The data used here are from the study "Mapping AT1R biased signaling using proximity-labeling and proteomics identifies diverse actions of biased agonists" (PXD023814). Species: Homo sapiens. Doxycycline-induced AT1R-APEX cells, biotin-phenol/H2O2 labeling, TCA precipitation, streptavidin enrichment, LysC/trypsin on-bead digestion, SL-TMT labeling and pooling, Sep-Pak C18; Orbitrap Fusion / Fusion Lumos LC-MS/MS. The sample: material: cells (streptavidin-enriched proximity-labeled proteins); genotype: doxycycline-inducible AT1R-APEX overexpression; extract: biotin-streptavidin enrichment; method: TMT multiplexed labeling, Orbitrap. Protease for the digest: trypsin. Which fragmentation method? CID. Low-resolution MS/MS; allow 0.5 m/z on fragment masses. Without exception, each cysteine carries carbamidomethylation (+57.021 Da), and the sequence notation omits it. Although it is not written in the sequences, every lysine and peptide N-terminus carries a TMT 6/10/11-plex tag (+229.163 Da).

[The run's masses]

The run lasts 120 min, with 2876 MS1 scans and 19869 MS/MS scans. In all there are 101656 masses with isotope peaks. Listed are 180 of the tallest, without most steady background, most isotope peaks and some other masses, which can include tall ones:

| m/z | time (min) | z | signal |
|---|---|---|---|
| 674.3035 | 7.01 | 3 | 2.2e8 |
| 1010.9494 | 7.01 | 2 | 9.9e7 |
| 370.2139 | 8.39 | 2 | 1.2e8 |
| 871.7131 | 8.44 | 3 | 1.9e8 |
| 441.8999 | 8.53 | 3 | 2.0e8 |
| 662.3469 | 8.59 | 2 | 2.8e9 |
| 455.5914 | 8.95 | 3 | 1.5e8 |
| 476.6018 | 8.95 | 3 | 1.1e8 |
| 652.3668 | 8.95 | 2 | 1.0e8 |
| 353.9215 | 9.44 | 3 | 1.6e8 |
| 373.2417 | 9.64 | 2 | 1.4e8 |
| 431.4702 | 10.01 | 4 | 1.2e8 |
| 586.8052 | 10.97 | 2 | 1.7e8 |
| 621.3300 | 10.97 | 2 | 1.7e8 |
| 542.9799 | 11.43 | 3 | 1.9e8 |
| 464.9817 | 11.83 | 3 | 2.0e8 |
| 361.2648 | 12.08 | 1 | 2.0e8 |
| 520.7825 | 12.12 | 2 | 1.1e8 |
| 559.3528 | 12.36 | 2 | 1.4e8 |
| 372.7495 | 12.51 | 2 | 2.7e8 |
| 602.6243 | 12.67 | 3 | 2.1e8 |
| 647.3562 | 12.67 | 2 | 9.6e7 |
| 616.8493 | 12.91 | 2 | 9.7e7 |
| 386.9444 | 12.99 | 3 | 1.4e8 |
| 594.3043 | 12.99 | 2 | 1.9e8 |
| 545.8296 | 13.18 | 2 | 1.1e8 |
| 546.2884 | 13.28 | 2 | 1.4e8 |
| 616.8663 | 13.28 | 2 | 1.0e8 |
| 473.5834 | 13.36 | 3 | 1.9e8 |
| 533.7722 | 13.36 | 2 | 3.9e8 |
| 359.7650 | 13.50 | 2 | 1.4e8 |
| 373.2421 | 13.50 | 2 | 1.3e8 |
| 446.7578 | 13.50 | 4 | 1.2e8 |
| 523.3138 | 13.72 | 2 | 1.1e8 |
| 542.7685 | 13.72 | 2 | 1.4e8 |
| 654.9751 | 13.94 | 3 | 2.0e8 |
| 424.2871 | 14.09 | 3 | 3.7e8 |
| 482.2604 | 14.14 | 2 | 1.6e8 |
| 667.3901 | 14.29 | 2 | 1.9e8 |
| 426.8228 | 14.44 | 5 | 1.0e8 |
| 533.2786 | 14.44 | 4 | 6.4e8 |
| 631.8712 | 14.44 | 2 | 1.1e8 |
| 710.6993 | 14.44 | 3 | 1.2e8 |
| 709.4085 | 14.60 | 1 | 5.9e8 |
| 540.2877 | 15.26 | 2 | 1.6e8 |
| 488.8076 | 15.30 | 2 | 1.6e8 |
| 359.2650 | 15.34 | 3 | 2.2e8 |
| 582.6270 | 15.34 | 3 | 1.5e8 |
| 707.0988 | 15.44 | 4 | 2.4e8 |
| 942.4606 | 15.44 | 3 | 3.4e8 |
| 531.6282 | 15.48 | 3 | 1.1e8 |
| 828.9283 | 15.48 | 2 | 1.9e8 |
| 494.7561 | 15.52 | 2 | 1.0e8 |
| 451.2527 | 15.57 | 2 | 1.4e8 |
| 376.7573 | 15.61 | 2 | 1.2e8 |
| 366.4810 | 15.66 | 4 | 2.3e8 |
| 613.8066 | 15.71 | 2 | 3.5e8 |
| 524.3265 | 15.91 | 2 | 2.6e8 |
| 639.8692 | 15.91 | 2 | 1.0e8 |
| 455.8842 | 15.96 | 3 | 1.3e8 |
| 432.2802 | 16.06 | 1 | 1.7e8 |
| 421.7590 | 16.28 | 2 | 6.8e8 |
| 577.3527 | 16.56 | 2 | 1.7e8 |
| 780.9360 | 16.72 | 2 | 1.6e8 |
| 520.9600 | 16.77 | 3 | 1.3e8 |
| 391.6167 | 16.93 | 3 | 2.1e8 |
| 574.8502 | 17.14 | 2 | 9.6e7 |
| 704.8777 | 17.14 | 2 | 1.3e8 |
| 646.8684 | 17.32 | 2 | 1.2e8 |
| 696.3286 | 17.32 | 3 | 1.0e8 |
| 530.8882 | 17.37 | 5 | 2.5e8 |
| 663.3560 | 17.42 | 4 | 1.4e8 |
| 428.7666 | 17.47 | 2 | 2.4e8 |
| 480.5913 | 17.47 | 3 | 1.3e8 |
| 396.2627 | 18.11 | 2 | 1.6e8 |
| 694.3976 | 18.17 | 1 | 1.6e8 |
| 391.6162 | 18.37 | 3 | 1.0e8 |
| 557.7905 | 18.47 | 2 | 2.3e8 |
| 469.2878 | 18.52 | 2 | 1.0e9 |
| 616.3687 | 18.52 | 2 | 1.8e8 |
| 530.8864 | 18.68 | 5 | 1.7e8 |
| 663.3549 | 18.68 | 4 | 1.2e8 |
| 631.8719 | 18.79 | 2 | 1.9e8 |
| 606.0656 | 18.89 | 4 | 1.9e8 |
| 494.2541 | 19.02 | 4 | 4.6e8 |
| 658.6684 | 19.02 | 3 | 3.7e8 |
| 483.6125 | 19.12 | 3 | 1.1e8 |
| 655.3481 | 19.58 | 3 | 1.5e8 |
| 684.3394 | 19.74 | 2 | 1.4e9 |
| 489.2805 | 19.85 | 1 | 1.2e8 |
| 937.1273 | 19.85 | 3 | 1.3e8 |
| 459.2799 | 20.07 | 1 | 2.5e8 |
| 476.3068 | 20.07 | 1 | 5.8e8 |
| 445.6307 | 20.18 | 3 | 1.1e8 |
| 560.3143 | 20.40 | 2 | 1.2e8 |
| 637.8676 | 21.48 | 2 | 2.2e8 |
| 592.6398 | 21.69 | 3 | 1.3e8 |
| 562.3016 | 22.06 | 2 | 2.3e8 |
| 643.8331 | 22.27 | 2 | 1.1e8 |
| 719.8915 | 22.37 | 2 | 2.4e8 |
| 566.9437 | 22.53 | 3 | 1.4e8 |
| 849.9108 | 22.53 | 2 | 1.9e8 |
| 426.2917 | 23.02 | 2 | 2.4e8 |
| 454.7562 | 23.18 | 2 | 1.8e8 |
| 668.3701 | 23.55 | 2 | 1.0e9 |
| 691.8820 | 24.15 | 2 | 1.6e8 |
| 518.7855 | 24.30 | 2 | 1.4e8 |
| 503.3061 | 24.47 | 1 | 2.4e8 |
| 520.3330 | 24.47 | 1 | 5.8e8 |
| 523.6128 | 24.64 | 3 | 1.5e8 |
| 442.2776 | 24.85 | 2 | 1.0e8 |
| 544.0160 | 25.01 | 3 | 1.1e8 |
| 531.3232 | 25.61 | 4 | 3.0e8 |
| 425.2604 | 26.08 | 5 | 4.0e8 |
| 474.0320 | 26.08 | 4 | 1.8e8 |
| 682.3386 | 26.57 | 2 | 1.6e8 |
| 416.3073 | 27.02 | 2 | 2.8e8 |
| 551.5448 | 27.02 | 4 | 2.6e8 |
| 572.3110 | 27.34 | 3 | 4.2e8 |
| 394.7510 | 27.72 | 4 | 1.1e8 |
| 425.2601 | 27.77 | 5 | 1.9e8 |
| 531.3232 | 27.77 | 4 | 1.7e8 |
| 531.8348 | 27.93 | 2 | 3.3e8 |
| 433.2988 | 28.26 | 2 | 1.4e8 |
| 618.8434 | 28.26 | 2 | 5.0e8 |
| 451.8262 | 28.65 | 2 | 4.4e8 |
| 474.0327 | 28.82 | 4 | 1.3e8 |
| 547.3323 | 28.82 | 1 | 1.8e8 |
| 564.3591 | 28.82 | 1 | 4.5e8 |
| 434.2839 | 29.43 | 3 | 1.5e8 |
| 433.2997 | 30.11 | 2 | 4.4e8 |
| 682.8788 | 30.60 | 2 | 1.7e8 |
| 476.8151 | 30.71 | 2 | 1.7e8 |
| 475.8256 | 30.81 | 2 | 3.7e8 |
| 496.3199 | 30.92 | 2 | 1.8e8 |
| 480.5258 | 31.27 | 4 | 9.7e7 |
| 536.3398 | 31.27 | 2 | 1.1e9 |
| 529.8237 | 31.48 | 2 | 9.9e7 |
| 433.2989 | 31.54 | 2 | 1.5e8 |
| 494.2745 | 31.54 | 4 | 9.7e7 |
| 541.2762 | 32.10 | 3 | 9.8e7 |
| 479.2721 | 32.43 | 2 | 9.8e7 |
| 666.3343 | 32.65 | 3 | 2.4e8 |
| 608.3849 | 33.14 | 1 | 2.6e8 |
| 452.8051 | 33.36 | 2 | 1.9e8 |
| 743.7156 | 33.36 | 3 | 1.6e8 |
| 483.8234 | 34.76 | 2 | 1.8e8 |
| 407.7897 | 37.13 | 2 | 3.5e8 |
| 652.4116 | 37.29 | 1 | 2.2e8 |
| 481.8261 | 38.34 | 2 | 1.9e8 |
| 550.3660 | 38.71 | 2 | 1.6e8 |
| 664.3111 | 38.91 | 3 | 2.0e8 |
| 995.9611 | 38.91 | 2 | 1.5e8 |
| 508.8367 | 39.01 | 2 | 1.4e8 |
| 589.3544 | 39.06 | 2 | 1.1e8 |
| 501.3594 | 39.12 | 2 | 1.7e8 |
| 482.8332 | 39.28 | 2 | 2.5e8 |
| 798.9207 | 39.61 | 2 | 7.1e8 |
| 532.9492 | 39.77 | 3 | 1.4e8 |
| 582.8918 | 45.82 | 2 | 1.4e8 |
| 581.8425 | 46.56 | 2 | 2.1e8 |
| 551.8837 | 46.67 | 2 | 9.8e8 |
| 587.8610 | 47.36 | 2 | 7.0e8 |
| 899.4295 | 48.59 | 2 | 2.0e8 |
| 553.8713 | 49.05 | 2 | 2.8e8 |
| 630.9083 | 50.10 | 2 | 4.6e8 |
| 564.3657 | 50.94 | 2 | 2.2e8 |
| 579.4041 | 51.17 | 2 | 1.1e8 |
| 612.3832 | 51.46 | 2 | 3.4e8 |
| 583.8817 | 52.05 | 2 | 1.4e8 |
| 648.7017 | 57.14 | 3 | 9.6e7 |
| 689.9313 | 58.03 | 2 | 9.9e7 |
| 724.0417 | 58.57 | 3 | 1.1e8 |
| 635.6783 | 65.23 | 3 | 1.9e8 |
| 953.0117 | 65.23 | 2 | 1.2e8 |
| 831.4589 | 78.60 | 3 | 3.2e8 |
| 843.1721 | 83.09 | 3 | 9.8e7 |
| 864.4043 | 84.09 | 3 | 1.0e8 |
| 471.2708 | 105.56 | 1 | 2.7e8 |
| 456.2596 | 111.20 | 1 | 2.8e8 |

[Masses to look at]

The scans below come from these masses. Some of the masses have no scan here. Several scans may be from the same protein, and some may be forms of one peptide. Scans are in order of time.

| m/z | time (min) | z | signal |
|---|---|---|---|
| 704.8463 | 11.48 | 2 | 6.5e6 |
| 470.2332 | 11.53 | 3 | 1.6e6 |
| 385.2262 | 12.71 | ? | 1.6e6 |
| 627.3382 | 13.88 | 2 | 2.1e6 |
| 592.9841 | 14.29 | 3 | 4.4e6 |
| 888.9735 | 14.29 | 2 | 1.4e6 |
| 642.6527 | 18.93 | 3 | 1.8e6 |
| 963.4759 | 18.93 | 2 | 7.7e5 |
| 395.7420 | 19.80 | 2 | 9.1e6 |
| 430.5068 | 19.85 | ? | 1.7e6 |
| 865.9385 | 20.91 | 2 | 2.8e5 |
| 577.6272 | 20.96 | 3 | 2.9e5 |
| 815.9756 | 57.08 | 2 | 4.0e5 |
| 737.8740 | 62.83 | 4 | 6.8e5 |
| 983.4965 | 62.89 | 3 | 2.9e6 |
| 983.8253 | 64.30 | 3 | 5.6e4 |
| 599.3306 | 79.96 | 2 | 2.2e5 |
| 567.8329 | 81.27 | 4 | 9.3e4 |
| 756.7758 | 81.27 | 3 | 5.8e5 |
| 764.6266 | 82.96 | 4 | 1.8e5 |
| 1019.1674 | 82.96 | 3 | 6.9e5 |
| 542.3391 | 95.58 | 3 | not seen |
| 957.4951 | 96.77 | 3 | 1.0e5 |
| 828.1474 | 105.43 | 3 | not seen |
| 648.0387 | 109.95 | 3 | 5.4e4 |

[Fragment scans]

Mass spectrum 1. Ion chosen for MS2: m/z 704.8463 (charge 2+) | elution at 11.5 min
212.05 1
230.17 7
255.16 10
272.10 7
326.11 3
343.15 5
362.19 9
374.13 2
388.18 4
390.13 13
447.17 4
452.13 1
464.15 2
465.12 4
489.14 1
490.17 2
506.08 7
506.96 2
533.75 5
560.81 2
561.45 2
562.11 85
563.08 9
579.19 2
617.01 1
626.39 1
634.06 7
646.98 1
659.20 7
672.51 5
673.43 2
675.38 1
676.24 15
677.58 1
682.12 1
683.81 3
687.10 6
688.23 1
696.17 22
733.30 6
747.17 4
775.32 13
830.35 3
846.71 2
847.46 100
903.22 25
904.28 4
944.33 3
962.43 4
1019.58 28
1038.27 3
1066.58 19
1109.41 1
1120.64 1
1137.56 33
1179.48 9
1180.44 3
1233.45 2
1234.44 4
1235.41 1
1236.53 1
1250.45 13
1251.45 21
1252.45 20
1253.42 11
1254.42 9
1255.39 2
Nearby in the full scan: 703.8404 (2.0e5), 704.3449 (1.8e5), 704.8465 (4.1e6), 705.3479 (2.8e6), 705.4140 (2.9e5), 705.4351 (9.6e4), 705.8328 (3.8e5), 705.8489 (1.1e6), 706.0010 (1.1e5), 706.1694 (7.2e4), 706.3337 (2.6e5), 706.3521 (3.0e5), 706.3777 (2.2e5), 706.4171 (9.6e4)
Peak assignments: 272.10 [y2 +PR], 343.15 [y3 +A], 506.08 [y4 +Y], 733.30 [y6 +VQ], 847.46 [y7 +N], 962.43 [y8 +D], 1019.58 [y9 +G], 390.13 [b1 +C], 447.17 [b2 +G], 562.11 [b3 +D], 676.24 [b4 +N], 775.32 [b5 +V], 903.22 [b6 +Q], 1066.58 [b7 +Y], 1137.56 [b8 +A], 1234.44 [b9 +P], 255.16 [y2-NH3], 326.11 [y3-NH3], 830.35 [y7-NH3], 944.33 [y8-H2O], 659.20 [b4-NH3], 362.19 [a1], 506.96 [y4 13C], 563.08 [b3 13C], 904.28 [b6 13C], 1235.41 [b9 13C]
Proposed peptide: CGDNVQYAPR
Probability: 99%
From: Ephrin type-B receptor 2 (EPHB2, P29323)

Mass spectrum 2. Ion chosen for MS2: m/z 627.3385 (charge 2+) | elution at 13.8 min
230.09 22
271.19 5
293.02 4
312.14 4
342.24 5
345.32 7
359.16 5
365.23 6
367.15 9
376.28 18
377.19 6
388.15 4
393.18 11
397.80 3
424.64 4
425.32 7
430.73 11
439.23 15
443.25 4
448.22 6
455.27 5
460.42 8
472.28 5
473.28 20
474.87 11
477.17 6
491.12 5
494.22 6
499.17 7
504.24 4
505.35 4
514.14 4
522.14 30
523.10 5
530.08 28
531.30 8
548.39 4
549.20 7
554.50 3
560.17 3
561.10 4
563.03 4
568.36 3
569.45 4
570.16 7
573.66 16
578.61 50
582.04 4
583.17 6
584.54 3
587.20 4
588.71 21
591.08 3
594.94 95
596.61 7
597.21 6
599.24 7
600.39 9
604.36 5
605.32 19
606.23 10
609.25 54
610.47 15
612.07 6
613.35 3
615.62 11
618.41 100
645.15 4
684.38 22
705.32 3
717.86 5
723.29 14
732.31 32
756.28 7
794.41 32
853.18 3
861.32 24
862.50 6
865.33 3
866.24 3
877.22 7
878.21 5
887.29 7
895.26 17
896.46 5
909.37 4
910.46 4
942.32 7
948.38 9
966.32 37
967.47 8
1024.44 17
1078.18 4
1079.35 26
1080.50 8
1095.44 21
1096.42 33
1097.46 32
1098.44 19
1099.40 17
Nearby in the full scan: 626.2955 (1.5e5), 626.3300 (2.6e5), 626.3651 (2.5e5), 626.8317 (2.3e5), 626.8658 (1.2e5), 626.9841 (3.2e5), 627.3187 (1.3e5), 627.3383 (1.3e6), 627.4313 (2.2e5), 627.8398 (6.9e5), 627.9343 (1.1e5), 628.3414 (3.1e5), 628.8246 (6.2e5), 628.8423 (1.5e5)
Peak assignments: 359.16 [y3 +ALR], 732.31 [y7], 861.32 [y8 +E], 393.18 [b1 +Y], 522.14 [b2 +E], 609.25 [b3 +S], 723.29 [b4 +N], 794.41 [b5 +A], 895.26 [b6 +T], 966.32 [b7 +A], 1079.35 [b8 +L], 514.14 [y5-NH3], 504.24 [b2-H2O], 705.32 [b4-H2O], 877.22 [b6-H2O], 948.38 [b7-H2O], 494.22 [a2], 618.41 [p-H2O^2+], 523.10 [b2 13C], 862.50 [y8 13C], 967.47 [b7 13C], 1080.50 [b8 13C]
Proposed peptide: YESNATALR
Probability: 99%
From: Colorectal mutant cancer protein (MCC, P23508)

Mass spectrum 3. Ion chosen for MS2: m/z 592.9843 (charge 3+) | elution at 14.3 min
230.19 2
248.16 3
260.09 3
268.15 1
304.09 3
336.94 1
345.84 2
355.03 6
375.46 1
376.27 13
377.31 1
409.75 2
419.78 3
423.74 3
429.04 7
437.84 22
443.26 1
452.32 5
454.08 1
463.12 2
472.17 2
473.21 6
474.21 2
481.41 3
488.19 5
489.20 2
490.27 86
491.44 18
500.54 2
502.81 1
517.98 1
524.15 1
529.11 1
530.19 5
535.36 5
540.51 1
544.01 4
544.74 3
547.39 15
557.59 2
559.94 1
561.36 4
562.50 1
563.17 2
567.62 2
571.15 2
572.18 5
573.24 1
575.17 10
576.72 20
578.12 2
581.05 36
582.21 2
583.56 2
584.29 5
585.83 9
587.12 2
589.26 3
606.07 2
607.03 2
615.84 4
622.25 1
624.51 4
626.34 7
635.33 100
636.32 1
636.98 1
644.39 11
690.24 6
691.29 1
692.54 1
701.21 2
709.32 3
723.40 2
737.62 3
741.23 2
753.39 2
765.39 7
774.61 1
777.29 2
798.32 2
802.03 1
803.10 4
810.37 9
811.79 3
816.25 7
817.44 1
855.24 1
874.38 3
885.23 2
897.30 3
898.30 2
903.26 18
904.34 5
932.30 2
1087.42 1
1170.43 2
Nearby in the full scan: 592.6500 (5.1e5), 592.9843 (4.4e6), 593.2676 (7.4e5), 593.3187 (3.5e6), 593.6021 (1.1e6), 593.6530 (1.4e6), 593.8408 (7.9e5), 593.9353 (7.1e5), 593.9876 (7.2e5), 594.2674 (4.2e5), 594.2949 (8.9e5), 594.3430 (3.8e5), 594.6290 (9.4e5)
Peak assignments: 376.27 [y1 +K], 490.27 [y2 +N], 589.26 [y3 +V], 690.24 [y4 +T], 777.29 [y5 +S], 874.38 [y6 +P], 437.84 [y6^2+], 481.41 [y7^2+ +S], 615.84 [y10^2+ +PGD], 547.39 [b3 +EST], 816.25 [b6 +PGD], 903.26 [b7 +S], 452.32 [b7^2+], 626.34 [b4-H2O], 585.83 [b10-H2O^2+], 635.33 [b11-H2O^2+], 644.39 [b4 or b11^2+], 377.31 [y1 13C], 491.44 [y2 13C], 691.29 [y4 13C], 817.44 [b6 13C], 904.34 [b7 13C]
Proposed peptide: ESTPGDSPSTVNK
Probability: 99%
From: Ubiquitin-associated protein 2 (UBAP2, Q5T6F2)

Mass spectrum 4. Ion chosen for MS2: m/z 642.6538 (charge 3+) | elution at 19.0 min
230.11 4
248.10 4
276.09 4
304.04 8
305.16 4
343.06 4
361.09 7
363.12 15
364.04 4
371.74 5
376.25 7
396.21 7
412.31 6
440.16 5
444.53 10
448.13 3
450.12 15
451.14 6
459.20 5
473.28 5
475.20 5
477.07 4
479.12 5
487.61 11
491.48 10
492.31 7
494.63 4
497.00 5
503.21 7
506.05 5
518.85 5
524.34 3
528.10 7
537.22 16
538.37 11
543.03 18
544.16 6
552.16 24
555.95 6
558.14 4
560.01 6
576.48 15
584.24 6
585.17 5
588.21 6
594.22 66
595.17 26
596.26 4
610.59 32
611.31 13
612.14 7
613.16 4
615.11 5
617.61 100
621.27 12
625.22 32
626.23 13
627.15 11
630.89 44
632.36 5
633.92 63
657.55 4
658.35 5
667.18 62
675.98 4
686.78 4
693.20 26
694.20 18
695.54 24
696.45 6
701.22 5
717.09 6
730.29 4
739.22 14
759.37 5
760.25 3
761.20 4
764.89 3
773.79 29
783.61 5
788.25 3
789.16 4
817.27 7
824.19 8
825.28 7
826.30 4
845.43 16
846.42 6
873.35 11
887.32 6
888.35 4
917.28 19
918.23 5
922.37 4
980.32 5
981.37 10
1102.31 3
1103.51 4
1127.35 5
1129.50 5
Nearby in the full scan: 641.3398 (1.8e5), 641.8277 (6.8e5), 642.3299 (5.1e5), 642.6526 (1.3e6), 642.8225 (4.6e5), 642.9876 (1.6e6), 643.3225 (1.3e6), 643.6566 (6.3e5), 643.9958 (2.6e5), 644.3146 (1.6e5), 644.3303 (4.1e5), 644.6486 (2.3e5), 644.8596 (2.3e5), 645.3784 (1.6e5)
Peak assignments: 276.09 [y2 +TR], 363.12 [y3 +S], 450.12 [y4 +S], 537.22 [y5 +S], 594.22 [y6 +G], 693.20 [y7 +V], 824.19 [y8 +M], 887.32 [b6], 552.16 [b8^2+ +SQ], 617.61 [b9^2+ +M], 667.18 [b10^2+ +V], 695.54 [b11^2+ +G], 739.22 [b12^2+ +S], 773.79 [b13-H2O^2+ or b13-NH3^2+], 364.04 [y3 13C], 451.14 [y4 13C], 595.17 [y6 13C], 888.35 [b6 13C]
Proposed peptide: IEGTQESQMVGSSSTR
Probability: 90%
From: Inactive tyrosine-protein kinase PEAK1 (PEAK1, Q9H792)

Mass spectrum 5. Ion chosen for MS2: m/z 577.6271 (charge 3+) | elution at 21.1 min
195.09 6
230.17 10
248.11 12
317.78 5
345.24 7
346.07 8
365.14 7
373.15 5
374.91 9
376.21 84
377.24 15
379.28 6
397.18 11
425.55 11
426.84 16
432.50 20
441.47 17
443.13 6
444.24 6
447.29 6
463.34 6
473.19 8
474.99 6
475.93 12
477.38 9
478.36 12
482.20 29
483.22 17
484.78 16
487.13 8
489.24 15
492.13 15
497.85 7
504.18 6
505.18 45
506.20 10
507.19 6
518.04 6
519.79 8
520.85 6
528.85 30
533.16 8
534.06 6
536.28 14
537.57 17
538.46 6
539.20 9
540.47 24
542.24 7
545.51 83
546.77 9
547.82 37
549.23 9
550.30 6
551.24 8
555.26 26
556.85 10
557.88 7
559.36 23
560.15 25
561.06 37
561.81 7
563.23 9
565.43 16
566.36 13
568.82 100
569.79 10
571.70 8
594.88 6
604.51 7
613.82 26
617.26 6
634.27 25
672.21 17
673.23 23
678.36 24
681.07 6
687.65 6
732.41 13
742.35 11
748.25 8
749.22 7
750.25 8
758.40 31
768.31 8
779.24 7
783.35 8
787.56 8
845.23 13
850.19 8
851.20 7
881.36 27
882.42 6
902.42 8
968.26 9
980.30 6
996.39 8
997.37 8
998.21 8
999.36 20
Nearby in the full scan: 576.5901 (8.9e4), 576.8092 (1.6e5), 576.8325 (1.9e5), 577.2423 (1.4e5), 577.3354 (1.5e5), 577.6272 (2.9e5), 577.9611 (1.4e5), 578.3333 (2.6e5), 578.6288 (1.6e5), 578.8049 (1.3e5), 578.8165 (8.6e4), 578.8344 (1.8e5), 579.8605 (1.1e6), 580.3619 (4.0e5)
Peak assignments: 376.21 [y1 +K], 505.18 [y2 +E], 634.27 [y3 +E], 482.20 [y6^2+ +LSE], 768.31 [b4], 881.36 [b5 +L], 441.47 [b5^2+], 968.26 [b6 +S], 484.78 [b6^2+], 549.23 [b7^2+ +E], 613.82 [b8^2+ +E], 678.36 [b9^2+ +E], 617.26 [y3-NH3], 750.25 [b4-H2O], 365.14 [a1], 571.70 [p-H2O^3+], 377.24 [y1 13C], 506.20 [y2 13C], 882.42 [b5 13C]
Proposed peptide: YCQSLSEEEK
Probability: 90%
From: Prickle-like protein 1 (PRICKLE1, Q96MT3)

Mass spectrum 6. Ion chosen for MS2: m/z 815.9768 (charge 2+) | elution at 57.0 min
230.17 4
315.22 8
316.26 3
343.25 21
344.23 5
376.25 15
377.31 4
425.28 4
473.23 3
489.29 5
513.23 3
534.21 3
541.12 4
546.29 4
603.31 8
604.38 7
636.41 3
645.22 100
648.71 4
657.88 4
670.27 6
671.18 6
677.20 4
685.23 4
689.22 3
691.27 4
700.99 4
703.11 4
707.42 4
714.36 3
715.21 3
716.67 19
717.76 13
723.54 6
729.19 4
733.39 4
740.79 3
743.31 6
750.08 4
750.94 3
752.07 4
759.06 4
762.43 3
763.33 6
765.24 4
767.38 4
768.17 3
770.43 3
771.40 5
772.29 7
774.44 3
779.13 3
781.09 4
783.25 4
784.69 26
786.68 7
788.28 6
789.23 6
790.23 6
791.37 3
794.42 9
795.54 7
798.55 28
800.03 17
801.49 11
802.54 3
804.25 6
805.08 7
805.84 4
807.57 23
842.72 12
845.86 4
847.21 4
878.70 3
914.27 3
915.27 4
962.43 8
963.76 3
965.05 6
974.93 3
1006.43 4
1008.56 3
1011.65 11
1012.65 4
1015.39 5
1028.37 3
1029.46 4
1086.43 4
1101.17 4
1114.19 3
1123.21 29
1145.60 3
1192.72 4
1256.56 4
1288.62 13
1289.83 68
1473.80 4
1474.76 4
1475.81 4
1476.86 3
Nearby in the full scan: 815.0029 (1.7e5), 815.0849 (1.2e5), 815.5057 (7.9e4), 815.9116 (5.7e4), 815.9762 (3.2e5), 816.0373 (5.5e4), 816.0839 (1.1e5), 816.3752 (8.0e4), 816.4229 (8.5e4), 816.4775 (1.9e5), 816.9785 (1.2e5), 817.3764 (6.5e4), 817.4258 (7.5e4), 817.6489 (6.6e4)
Peak assignments: 376.25 [y1 +K], 489.29 [y2 +I], 546.29 [y3 +G], 603.31 [y4 +G], 716.67 [y5 +I], 1288.62 [y10], 645.22 [y10^2+], 343.25 [b1 +L], 784.69 [b5], 315.22 [a1], 377.31 [y1 13C]
Proposed peptide: LPPSCMIGGIK
Probability: 98%
From: Inactive tyrosine-protein kinase PEAK1 (PEAK1, Q9H792)

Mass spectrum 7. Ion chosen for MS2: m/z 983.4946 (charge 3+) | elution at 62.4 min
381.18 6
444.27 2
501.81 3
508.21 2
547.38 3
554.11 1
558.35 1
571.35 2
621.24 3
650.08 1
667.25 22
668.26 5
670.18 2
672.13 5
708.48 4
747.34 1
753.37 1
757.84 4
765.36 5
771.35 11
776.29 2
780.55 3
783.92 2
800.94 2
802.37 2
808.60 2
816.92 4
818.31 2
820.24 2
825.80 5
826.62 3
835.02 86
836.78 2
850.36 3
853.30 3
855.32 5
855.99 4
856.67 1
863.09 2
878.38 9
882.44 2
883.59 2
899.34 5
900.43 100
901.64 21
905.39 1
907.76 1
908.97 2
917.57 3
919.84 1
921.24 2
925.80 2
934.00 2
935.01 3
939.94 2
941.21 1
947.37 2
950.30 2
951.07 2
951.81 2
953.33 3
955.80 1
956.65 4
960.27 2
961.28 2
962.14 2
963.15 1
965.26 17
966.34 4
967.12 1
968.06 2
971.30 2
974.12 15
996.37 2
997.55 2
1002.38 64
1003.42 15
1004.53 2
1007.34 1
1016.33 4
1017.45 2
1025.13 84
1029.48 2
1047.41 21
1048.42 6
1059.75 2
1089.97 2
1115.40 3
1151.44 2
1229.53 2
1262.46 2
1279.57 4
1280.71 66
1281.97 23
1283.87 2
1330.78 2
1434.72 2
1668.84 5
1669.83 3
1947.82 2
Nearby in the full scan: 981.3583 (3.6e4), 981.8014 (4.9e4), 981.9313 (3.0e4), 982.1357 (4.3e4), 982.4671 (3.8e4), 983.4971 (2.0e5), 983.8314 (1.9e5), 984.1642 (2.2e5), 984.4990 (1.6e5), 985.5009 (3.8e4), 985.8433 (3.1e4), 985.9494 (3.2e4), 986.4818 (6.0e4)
Peak assignments: 547.38 [y5], 1002.38 [y9], 501.81 [y9^2+], 1115.40 [y10 +I], 1668.84 [y16], 835.02 [y16^2+], 899.34 [y17^2+ +E], 1025.13 [y20^2+ +PPG], 571.35 [b3 +LLD], 771.35 [b5 +SL], 900.43 [b6 +E], 1151.44 [b9 +PPG], 1280.71 [b10 +E], 1434.72 [b12 +PG], 917.57 [b16^2+], 974.12 [b17^2+ +I], 882.44 [b6-H2O], 965.26 [b17-H2O^2+], 1003.42 [y9 13C], 1669.83 [y16 13C]
Proposed peptide: LLDSLEPPGEPGPSTNIPENDTVDGR
Probability: 99%
From: Protein TFG (TFG, Q92734)

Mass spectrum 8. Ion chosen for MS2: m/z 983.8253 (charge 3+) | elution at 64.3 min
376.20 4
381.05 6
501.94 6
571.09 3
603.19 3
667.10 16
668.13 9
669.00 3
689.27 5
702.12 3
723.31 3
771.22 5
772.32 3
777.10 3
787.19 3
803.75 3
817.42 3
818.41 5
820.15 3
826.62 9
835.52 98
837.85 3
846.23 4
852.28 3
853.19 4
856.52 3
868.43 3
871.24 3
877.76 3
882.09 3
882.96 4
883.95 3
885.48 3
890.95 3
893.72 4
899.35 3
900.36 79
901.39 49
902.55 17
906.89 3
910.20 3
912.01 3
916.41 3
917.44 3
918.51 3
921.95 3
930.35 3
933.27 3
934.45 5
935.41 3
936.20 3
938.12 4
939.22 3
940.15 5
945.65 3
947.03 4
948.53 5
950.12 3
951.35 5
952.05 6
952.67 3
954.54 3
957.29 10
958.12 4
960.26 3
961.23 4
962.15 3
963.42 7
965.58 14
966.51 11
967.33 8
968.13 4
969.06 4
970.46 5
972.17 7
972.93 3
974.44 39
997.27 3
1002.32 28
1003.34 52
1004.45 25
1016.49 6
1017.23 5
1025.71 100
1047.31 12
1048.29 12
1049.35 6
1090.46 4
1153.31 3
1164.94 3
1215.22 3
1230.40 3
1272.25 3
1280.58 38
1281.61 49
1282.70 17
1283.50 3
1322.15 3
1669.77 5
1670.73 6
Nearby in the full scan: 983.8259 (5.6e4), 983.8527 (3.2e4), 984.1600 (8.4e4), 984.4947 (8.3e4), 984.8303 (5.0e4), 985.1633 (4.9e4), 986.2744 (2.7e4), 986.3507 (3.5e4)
Peak assignments: 1003.34 [y9], 1230.40 [y11 +NI], 1669.77 [y16], 835.52 [y16^2+], 1025.71 [y20^2+], 1280.58 [b10], 974.44 [b17^2+], 826.62 [y16-H2O^2+ or y16-NH3^2+], 900.36 [b6 or y17^2+], 1004.45 [y9 13C], 1670.73 [y16 13C]
Proposed peptide: LLDSLEPPGEPGPSTNIPEN(deam)DTVDGR
Probability: 30%
From: Protein TFG (TFG, Q92734), if the peptide is right

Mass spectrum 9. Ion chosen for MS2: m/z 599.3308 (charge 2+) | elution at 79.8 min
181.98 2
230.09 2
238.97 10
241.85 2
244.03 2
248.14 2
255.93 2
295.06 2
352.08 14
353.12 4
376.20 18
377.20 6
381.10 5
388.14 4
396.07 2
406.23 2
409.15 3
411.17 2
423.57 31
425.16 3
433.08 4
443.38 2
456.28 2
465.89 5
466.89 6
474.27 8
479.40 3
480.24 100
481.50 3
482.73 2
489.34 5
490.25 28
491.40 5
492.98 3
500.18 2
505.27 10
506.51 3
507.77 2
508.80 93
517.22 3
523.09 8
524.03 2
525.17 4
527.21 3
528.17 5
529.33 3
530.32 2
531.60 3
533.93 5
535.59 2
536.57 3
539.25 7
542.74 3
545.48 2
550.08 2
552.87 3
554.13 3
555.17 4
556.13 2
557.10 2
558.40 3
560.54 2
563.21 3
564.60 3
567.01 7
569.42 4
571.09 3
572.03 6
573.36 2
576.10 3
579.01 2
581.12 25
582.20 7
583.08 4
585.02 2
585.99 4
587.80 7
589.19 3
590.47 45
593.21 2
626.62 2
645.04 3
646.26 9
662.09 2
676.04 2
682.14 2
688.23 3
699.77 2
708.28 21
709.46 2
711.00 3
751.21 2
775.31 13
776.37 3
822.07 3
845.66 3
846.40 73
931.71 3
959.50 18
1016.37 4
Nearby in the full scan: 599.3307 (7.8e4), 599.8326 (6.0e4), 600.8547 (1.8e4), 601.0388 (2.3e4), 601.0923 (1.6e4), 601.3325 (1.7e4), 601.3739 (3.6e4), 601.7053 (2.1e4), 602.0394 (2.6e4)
Peak assignments: 181.98 [y1 +Y], 238.97 [y2 +G], 352.08 [y3 +I], 554.13 [y5 +MA], 708.28 [y7 +PG], 490.25 [b2 +FL], 775.31 [b5 +PGM], 846.40 [b6 +A], 959.50 [b7 +I], 590.47 [p-H2O^2+], 353.12 [y3 13C], 491.40 [b2 13C], 709.46 [y7 13C], 776.37 [b5 13C]
Proposed peptide: FLPGMAIGY
Probability: 99%
From: Spermidine synthase (SRM, P19623)

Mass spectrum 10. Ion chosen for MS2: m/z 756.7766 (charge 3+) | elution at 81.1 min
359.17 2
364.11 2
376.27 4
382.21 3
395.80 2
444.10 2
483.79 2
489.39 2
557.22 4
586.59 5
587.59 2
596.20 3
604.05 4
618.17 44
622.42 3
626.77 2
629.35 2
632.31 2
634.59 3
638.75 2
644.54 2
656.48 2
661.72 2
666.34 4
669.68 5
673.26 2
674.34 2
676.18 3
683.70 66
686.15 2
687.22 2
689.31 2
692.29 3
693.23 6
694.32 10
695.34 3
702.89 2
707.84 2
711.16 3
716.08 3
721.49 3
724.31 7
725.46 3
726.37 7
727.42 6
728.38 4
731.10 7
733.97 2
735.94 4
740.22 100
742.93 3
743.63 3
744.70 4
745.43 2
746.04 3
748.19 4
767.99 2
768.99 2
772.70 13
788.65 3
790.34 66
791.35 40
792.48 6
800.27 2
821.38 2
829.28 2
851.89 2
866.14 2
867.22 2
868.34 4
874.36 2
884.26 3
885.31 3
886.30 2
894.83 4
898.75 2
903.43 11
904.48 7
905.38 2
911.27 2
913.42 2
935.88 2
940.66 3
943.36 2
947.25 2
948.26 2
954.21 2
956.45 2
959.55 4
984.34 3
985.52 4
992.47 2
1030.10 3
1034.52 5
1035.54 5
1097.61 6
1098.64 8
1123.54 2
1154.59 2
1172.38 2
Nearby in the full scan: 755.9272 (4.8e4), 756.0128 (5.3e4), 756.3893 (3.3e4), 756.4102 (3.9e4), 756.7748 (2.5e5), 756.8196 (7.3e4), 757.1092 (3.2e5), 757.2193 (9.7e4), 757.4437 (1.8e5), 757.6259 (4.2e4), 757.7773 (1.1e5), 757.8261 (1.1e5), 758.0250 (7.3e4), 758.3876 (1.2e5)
Peak assignments: 596.20 [y5], 790.34 [y7 +PP], 903.43 [y8 +L], 1034.52 [y9 +M], 692.29 [y12^2+ +VIH], 742.93 [y13^2+ +T], 1097.61 [b9], 618.17 [b10^2+ +H], 683.70 [b11^2+ +M], 740.22 [b12^2+ +L], 791.35 [y7 13C], 904.48 [y8 13C]
Proposed peptide: LVGLDGTVIHMLPPPPVQR
Probability: 99%
From: Inactive tyrosine-protein kinase PEAK1 (PEAK1, Q9H792)

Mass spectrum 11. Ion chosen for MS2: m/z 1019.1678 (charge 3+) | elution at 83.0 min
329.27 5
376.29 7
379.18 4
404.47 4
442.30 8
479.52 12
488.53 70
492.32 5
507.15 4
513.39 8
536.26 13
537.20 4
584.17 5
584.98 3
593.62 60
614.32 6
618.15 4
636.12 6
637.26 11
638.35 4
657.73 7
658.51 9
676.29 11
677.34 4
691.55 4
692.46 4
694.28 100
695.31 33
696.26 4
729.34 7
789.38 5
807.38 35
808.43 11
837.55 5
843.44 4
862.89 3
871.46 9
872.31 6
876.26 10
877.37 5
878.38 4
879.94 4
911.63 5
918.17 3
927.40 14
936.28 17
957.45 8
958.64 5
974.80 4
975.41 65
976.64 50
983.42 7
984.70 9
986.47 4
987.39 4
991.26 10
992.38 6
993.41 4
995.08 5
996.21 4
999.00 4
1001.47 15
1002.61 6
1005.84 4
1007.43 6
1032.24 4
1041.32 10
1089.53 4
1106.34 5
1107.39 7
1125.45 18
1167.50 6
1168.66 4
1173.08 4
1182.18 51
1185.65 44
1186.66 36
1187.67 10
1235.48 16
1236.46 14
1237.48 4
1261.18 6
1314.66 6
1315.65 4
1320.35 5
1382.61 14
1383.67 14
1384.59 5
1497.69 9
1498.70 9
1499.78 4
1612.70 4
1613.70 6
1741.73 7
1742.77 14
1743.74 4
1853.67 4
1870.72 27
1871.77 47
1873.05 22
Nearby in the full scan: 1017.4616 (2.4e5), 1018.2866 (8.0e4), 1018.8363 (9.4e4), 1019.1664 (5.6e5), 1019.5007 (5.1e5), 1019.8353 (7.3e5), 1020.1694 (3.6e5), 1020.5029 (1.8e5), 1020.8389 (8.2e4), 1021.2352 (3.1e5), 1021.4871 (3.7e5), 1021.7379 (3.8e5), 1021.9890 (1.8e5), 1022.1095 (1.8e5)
Peak assignments: 376.29 [y1 +K], 536.26 [y2 +C], 637.26 [y3 +T], 694.28 [y4 +G], 807.38 [y5 +I], 488.53 [y7^2+ +PA], 1185.65 [y9 +PL], 593.62 [y9^2+], 1314.66 [y10 +E], 837.55 [y13^2+ +DDE], 329.27 [b1 +V], 442.30 [b2 +L], 513.39 [b3 +A], 614.32 [b4 +T], 729.34 [b5 +D], 1106.34 [b8 +FDD], 1235.48 [b9 +E], 1382.61 [b10 +F], 1497.69 [b11 +D], 1612.70 [b12 +D], 1741.73 [b13 +E], 871.46 [b13^2+], 1870.72 [b14 +E], 936.28 [b14^2+], 984.70 [b15^2+ +P], 1041.32 [b16^2+ +L], 1125.45 [b18^2+ +PA], 676.29 [y4-H2O], 789.38 [y5-H2O], 957.45 [y7-H2O], 975.41 [y7 or y15^2+], 537.20 [y2 13C], 638.35 [y3 13C], 695.31 [y4 13C], 808.43 [y5 13C], 958.64 [y7-H2O 13C], 1186.66 [y9 13C], 1236.46 [b9 13C], 1315.65 [y10 13C], 1383.67 [b10 13C], 1498.70 [b11 13C]
Proposed peptide: VLATDFDDEFDDEEPLPAIGTCK
Probability: 99%
From: Formin-binding protein 1 (FNBP1, Q96RU3)

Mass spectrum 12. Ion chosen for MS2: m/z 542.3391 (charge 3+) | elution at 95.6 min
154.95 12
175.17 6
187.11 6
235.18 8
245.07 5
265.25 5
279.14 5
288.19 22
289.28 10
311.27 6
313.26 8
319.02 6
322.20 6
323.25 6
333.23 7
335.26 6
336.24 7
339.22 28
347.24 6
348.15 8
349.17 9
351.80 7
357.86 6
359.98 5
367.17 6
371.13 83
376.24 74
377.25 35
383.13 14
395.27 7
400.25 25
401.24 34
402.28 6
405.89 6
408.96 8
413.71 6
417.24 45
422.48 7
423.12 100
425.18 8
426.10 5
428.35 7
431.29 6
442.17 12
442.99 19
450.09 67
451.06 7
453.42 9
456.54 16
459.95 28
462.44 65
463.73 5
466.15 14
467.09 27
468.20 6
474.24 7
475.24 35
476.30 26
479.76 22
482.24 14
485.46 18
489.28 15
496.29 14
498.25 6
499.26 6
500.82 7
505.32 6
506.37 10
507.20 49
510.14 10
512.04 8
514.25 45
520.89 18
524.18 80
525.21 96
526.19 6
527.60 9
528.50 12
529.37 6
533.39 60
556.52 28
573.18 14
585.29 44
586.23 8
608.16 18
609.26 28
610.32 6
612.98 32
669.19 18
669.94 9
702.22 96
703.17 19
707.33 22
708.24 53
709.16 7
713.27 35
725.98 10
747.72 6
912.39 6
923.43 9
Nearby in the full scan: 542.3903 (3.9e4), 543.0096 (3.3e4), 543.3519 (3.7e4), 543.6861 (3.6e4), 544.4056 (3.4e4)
Peak assignments: 288.19 [y2 +IR], 401.24 [y3 +L], 514.25 [y4 +I], 585.29 [y5 +A], 713.27 [y6 +Q], 413.71 [y7^2+ +L], 923.43 [y8 +P], 462.44 [y8^2+], 474.24 [b2 +LM], 573.18 [b3 +V], 702.22 [b4 +E], 912.39 [b6 +PL], 520.89 [b7^2+ +Q], 556.52 [b8^2+ +A], 612.98 [b9^2+ +I], 725.98 [b11^2+ +LI], 383.13 [y3-H2O], 496.29 [y4-H2O], 402.28 [y3 13C], 586.23 [y5 13C], 703.17 [b4 13C]
Proposed peptide: LMVEPLQAILIR
Probability: 99%
From: Cullin-2 (CUL2, Q13617)

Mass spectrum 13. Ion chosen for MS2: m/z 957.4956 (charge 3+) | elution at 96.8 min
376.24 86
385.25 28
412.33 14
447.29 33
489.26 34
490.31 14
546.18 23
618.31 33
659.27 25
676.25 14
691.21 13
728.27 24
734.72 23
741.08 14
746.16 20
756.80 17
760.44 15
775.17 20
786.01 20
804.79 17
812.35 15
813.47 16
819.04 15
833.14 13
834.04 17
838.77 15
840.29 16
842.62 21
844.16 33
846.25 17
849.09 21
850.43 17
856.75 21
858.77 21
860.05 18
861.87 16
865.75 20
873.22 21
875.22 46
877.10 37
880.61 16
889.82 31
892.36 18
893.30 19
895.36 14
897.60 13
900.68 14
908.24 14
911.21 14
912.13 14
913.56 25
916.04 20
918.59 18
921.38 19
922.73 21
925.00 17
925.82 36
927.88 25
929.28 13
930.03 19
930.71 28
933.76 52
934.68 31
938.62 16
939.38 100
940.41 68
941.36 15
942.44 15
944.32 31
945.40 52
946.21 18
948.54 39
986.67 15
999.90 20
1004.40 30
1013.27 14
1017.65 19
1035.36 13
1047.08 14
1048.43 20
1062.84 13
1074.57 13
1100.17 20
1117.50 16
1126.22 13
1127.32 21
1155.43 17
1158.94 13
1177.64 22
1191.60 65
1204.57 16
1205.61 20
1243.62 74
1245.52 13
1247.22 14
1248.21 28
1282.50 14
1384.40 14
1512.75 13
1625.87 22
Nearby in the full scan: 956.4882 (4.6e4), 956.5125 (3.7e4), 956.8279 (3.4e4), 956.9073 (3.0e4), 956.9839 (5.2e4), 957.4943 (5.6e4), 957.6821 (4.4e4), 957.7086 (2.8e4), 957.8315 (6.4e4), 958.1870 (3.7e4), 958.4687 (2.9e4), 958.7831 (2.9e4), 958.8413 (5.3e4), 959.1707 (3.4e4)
Peak assignments: 376.24 [y1 +K], 489.26 [y2 +L], 618.31 [y3 +E], 875.22 [y5 +EQ], 1004.40 [y6 +E], 1117.50 [y7 +L], 1245.52 [y8 +Q], 873.22 [y12^2+], 850.43 [b5], 756.80 [b10^2+], 813.47 [b11^2+ +I], 877.10 [b12^2+ +Q], 933.76 [b13^2+ +L], 1062.84 [b15^2+ +EE], 1191.60 [b17^2+ +QE], 925.00 [b13-H2O^2+], 1248.21 [b18^2+ or y18-H2O^2+], 490.31 [y2 13C]
Proposed peptide: QTFEDYLEEQIQLEEQELK
Probability: 99%
From: Centrosomal P4.1-associated protein (CPAP, Q9HC77)

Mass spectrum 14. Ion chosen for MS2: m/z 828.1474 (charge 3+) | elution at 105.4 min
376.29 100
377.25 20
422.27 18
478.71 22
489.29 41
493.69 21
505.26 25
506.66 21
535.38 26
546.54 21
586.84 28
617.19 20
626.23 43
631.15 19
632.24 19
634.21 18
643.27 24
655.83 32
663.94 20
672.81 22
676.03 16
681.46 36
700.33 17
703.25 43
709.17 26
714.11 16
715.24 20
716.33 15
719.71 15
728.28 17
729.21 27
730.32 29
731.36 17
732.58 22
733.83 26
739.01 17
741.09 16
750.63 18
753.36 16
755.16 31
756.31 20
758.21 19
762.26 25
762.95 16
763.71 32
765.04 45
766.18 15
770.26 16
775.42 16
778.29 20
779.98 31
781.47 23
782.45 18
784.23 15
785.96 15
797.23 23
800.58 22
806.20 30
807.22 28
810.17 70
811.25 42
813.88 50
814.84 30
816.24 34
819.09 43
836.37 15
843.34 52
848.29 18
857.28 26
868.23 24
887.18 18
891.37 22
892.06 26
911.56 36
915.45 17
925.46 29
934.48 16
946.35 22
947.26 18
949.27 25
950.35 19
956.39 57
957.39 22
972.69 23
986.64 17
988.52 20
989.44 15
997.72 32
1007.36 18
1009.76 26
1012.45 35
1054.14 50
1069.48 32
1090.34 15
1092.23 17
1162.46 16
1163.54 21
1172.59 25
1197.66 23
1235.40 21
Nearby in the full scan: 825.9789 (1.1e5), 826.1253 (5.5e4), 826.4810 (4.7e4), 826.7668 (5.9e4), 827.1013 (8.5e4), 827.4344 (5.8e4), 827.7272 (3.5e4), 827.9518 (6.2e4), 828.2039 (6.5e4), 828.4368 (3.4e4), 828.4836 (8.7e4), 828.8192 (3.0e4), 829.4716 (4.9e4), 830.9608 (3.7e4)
Peak assignments: 376.29 [y1 +K], 489.29 [y2 +L], 626.23 [y3 +H], 755.16 [y4 +E], 925.46 [y6 +GL], 1012.45 [y7 +S], 1172.59 [y8 +C], 586.84 [y8^2+], 643.27 [y9^2+ +L], 763.71 [y11^2+ +LQ], 617.19 [b3 +QVC], 730.32 [b4 +L], 843.34 [b5 +L], 956.39 [b6 +L], 1069.48 [b7 +L], 1197.66 [b8 +Q], 655.83 [b9^2+ +L], 997.72 [b15^2+], 1054.14 [b16^2+ +L], 377.25 [y1 13C], 731.36 [b4 13C], 756.31 [y4 13C], 957.39 [b6 13C]
Proposed peptide: QVCLLLLQLCSGLEHLK
Probability: 99%
From: Inactive tyrosine-protein kinase PEAK1 (PEAK1, Q9H792)

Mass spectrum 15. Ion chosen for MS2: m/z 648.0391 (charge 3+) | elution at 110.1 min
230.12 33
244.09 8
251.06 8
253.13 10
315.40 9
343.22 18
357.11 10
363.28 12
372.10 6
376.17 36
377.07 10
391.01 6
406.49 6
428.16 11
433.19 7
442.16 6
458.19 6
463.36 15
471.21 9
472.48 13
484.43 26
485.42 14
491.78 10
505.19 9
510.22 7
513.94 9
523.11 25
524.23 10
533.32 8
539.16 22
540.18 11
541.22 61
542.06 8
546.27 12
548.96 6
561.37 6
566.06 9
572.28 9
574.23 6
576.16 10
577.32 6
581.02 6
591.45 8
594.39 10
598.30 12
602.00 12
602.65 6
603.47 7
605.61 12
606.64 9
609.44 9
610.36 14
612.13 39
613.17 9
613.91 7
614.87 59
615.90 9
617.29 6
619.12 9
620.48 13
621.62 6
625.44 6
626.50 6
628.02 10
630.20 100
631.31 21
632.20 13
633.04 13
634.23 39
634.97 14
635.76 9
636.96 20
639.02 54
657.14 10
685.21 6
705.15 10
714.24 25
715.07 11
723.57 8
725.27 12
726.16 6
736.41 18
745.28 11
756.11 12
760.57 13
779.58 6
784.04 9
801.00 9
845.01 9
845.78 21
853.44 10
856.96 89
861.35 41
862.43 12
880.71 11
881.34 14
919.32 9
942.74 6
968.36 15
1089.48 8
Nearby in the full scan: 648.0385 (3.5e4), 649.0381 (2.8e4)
Peak assignments: 230.12 [y2 +PN], 343.22 [y3 +L], 471.21 [y4 +Q], 657.14 [y5 +W], 714.24 [y6 +G], 861.35 [y7 +F], 1089.48 [y9 +DI], 612.13 [b4], 853.44 [b6 +IQ], 541.22 [b8^2+ +DI], 614.87 [b9^2+ +F], 736.41 [b11^2+ +GW], 856.96 [b13^2+ +QL], 594.39 [b4-H2O], 634.23 [b10-H2O^2+], 372.10 [a2], 613.17 [b4 13C], 715.07 [y6 13C], 862.43 [y7 13C]
Proposed peptide: AVIVIQDIFGWQLPN
Probability: 90%
From: Carboxymethylenebutenolidase homolog (CMBL, Q96DG6)

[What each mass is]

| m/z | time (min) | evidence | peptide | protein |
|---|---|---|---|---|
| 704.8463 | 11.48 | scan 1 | CGDNVQYAPR | EPHB2 |
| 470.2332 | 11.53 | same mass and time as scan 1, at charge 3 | CGDNVQYAPR | EPHB2 |
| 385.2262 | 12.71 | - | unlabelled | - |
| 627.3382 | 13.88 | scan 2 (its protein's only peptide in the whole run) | YESNATALR | MCC (rests on one peptide) |
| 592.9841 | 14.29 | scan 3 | ESTPGDSPSTVNK | UBAP2 |
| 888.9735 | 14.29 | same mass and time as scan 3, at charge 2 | ESTPGDSPSTVNK | UBAP2 |
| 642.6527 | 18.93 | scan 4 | IEGTQESQMVGSSSTR | PEAK1 |
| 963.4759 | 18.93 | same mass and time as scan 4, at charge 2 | IEGTQESQMVGSSSTR | PEAK1 |
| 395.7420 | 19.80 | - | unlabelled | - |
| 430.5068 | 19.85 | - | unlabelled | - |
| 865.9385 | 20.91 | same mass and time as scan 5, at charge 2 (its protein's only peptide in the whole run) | YCQSLSEEEK | PRICKLE1 (rests on one peptide) |
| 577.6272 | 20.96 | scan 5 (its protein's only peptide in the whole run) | YCQSLSEEEK | PRICKLE1 (rests on one peptide) |
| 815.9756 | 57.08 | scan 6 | LPPSCMIGGIK | PEAK1 |
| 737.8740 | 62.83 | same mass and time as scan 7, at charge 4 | LLDSLEPPGEPGPSTNIPENDTVDGR | TFG |
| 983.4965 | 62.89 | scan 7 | LLDSLEPPGEPGPSTNIPENDTVDGR | TFG |
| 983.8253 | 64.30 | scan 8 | LLDSLEPPGEPGPSTNIPEN(deam)DTVDGR (only a guess) | TFG, if the peptide is right |
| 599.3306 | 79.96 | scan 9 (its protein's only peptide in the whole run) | FLPGMAIGY | SRM (rests on one peptide) |
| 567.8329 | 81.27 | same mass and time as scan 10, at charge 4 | LVGLDGTVIHMLPPPPVQR | PEAK1 |
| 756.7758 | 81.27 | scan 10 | LVGLDGTVIHMLPPPPVQR | PEAK1 |
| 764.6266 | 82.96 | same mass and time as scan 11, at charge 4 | VLATDFDDEFDDEEPLPAIGTCK | FNBP1 |
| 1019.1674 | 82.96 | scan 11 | VLATDFDDEFDDEEPLPAIGTCK | FNBP1 |
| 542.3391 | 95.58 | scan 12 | LMVEPLQAILIR | CUL2 |
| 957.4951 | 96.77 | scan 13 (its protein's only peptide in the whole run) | QTFEDYLEEQIQLEEQELK | CPAP (rests on one peptide) |
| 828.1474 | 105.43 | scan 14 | QVCLLLLQLCSGLEHLK | PEAK1 |
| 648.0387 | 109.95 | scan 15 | AVIVIQDIFGWQLPN | CMBL |

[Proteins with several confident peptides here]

- Scans 4, 6, 10 and 14: 4 peptides of Inactive tyrosine-protein kinase PEAK1 (PEAK1, Q9H792). These scans cover residues 192-202, 745-760, 952-970 and 1492-1508 of its 1746 residues.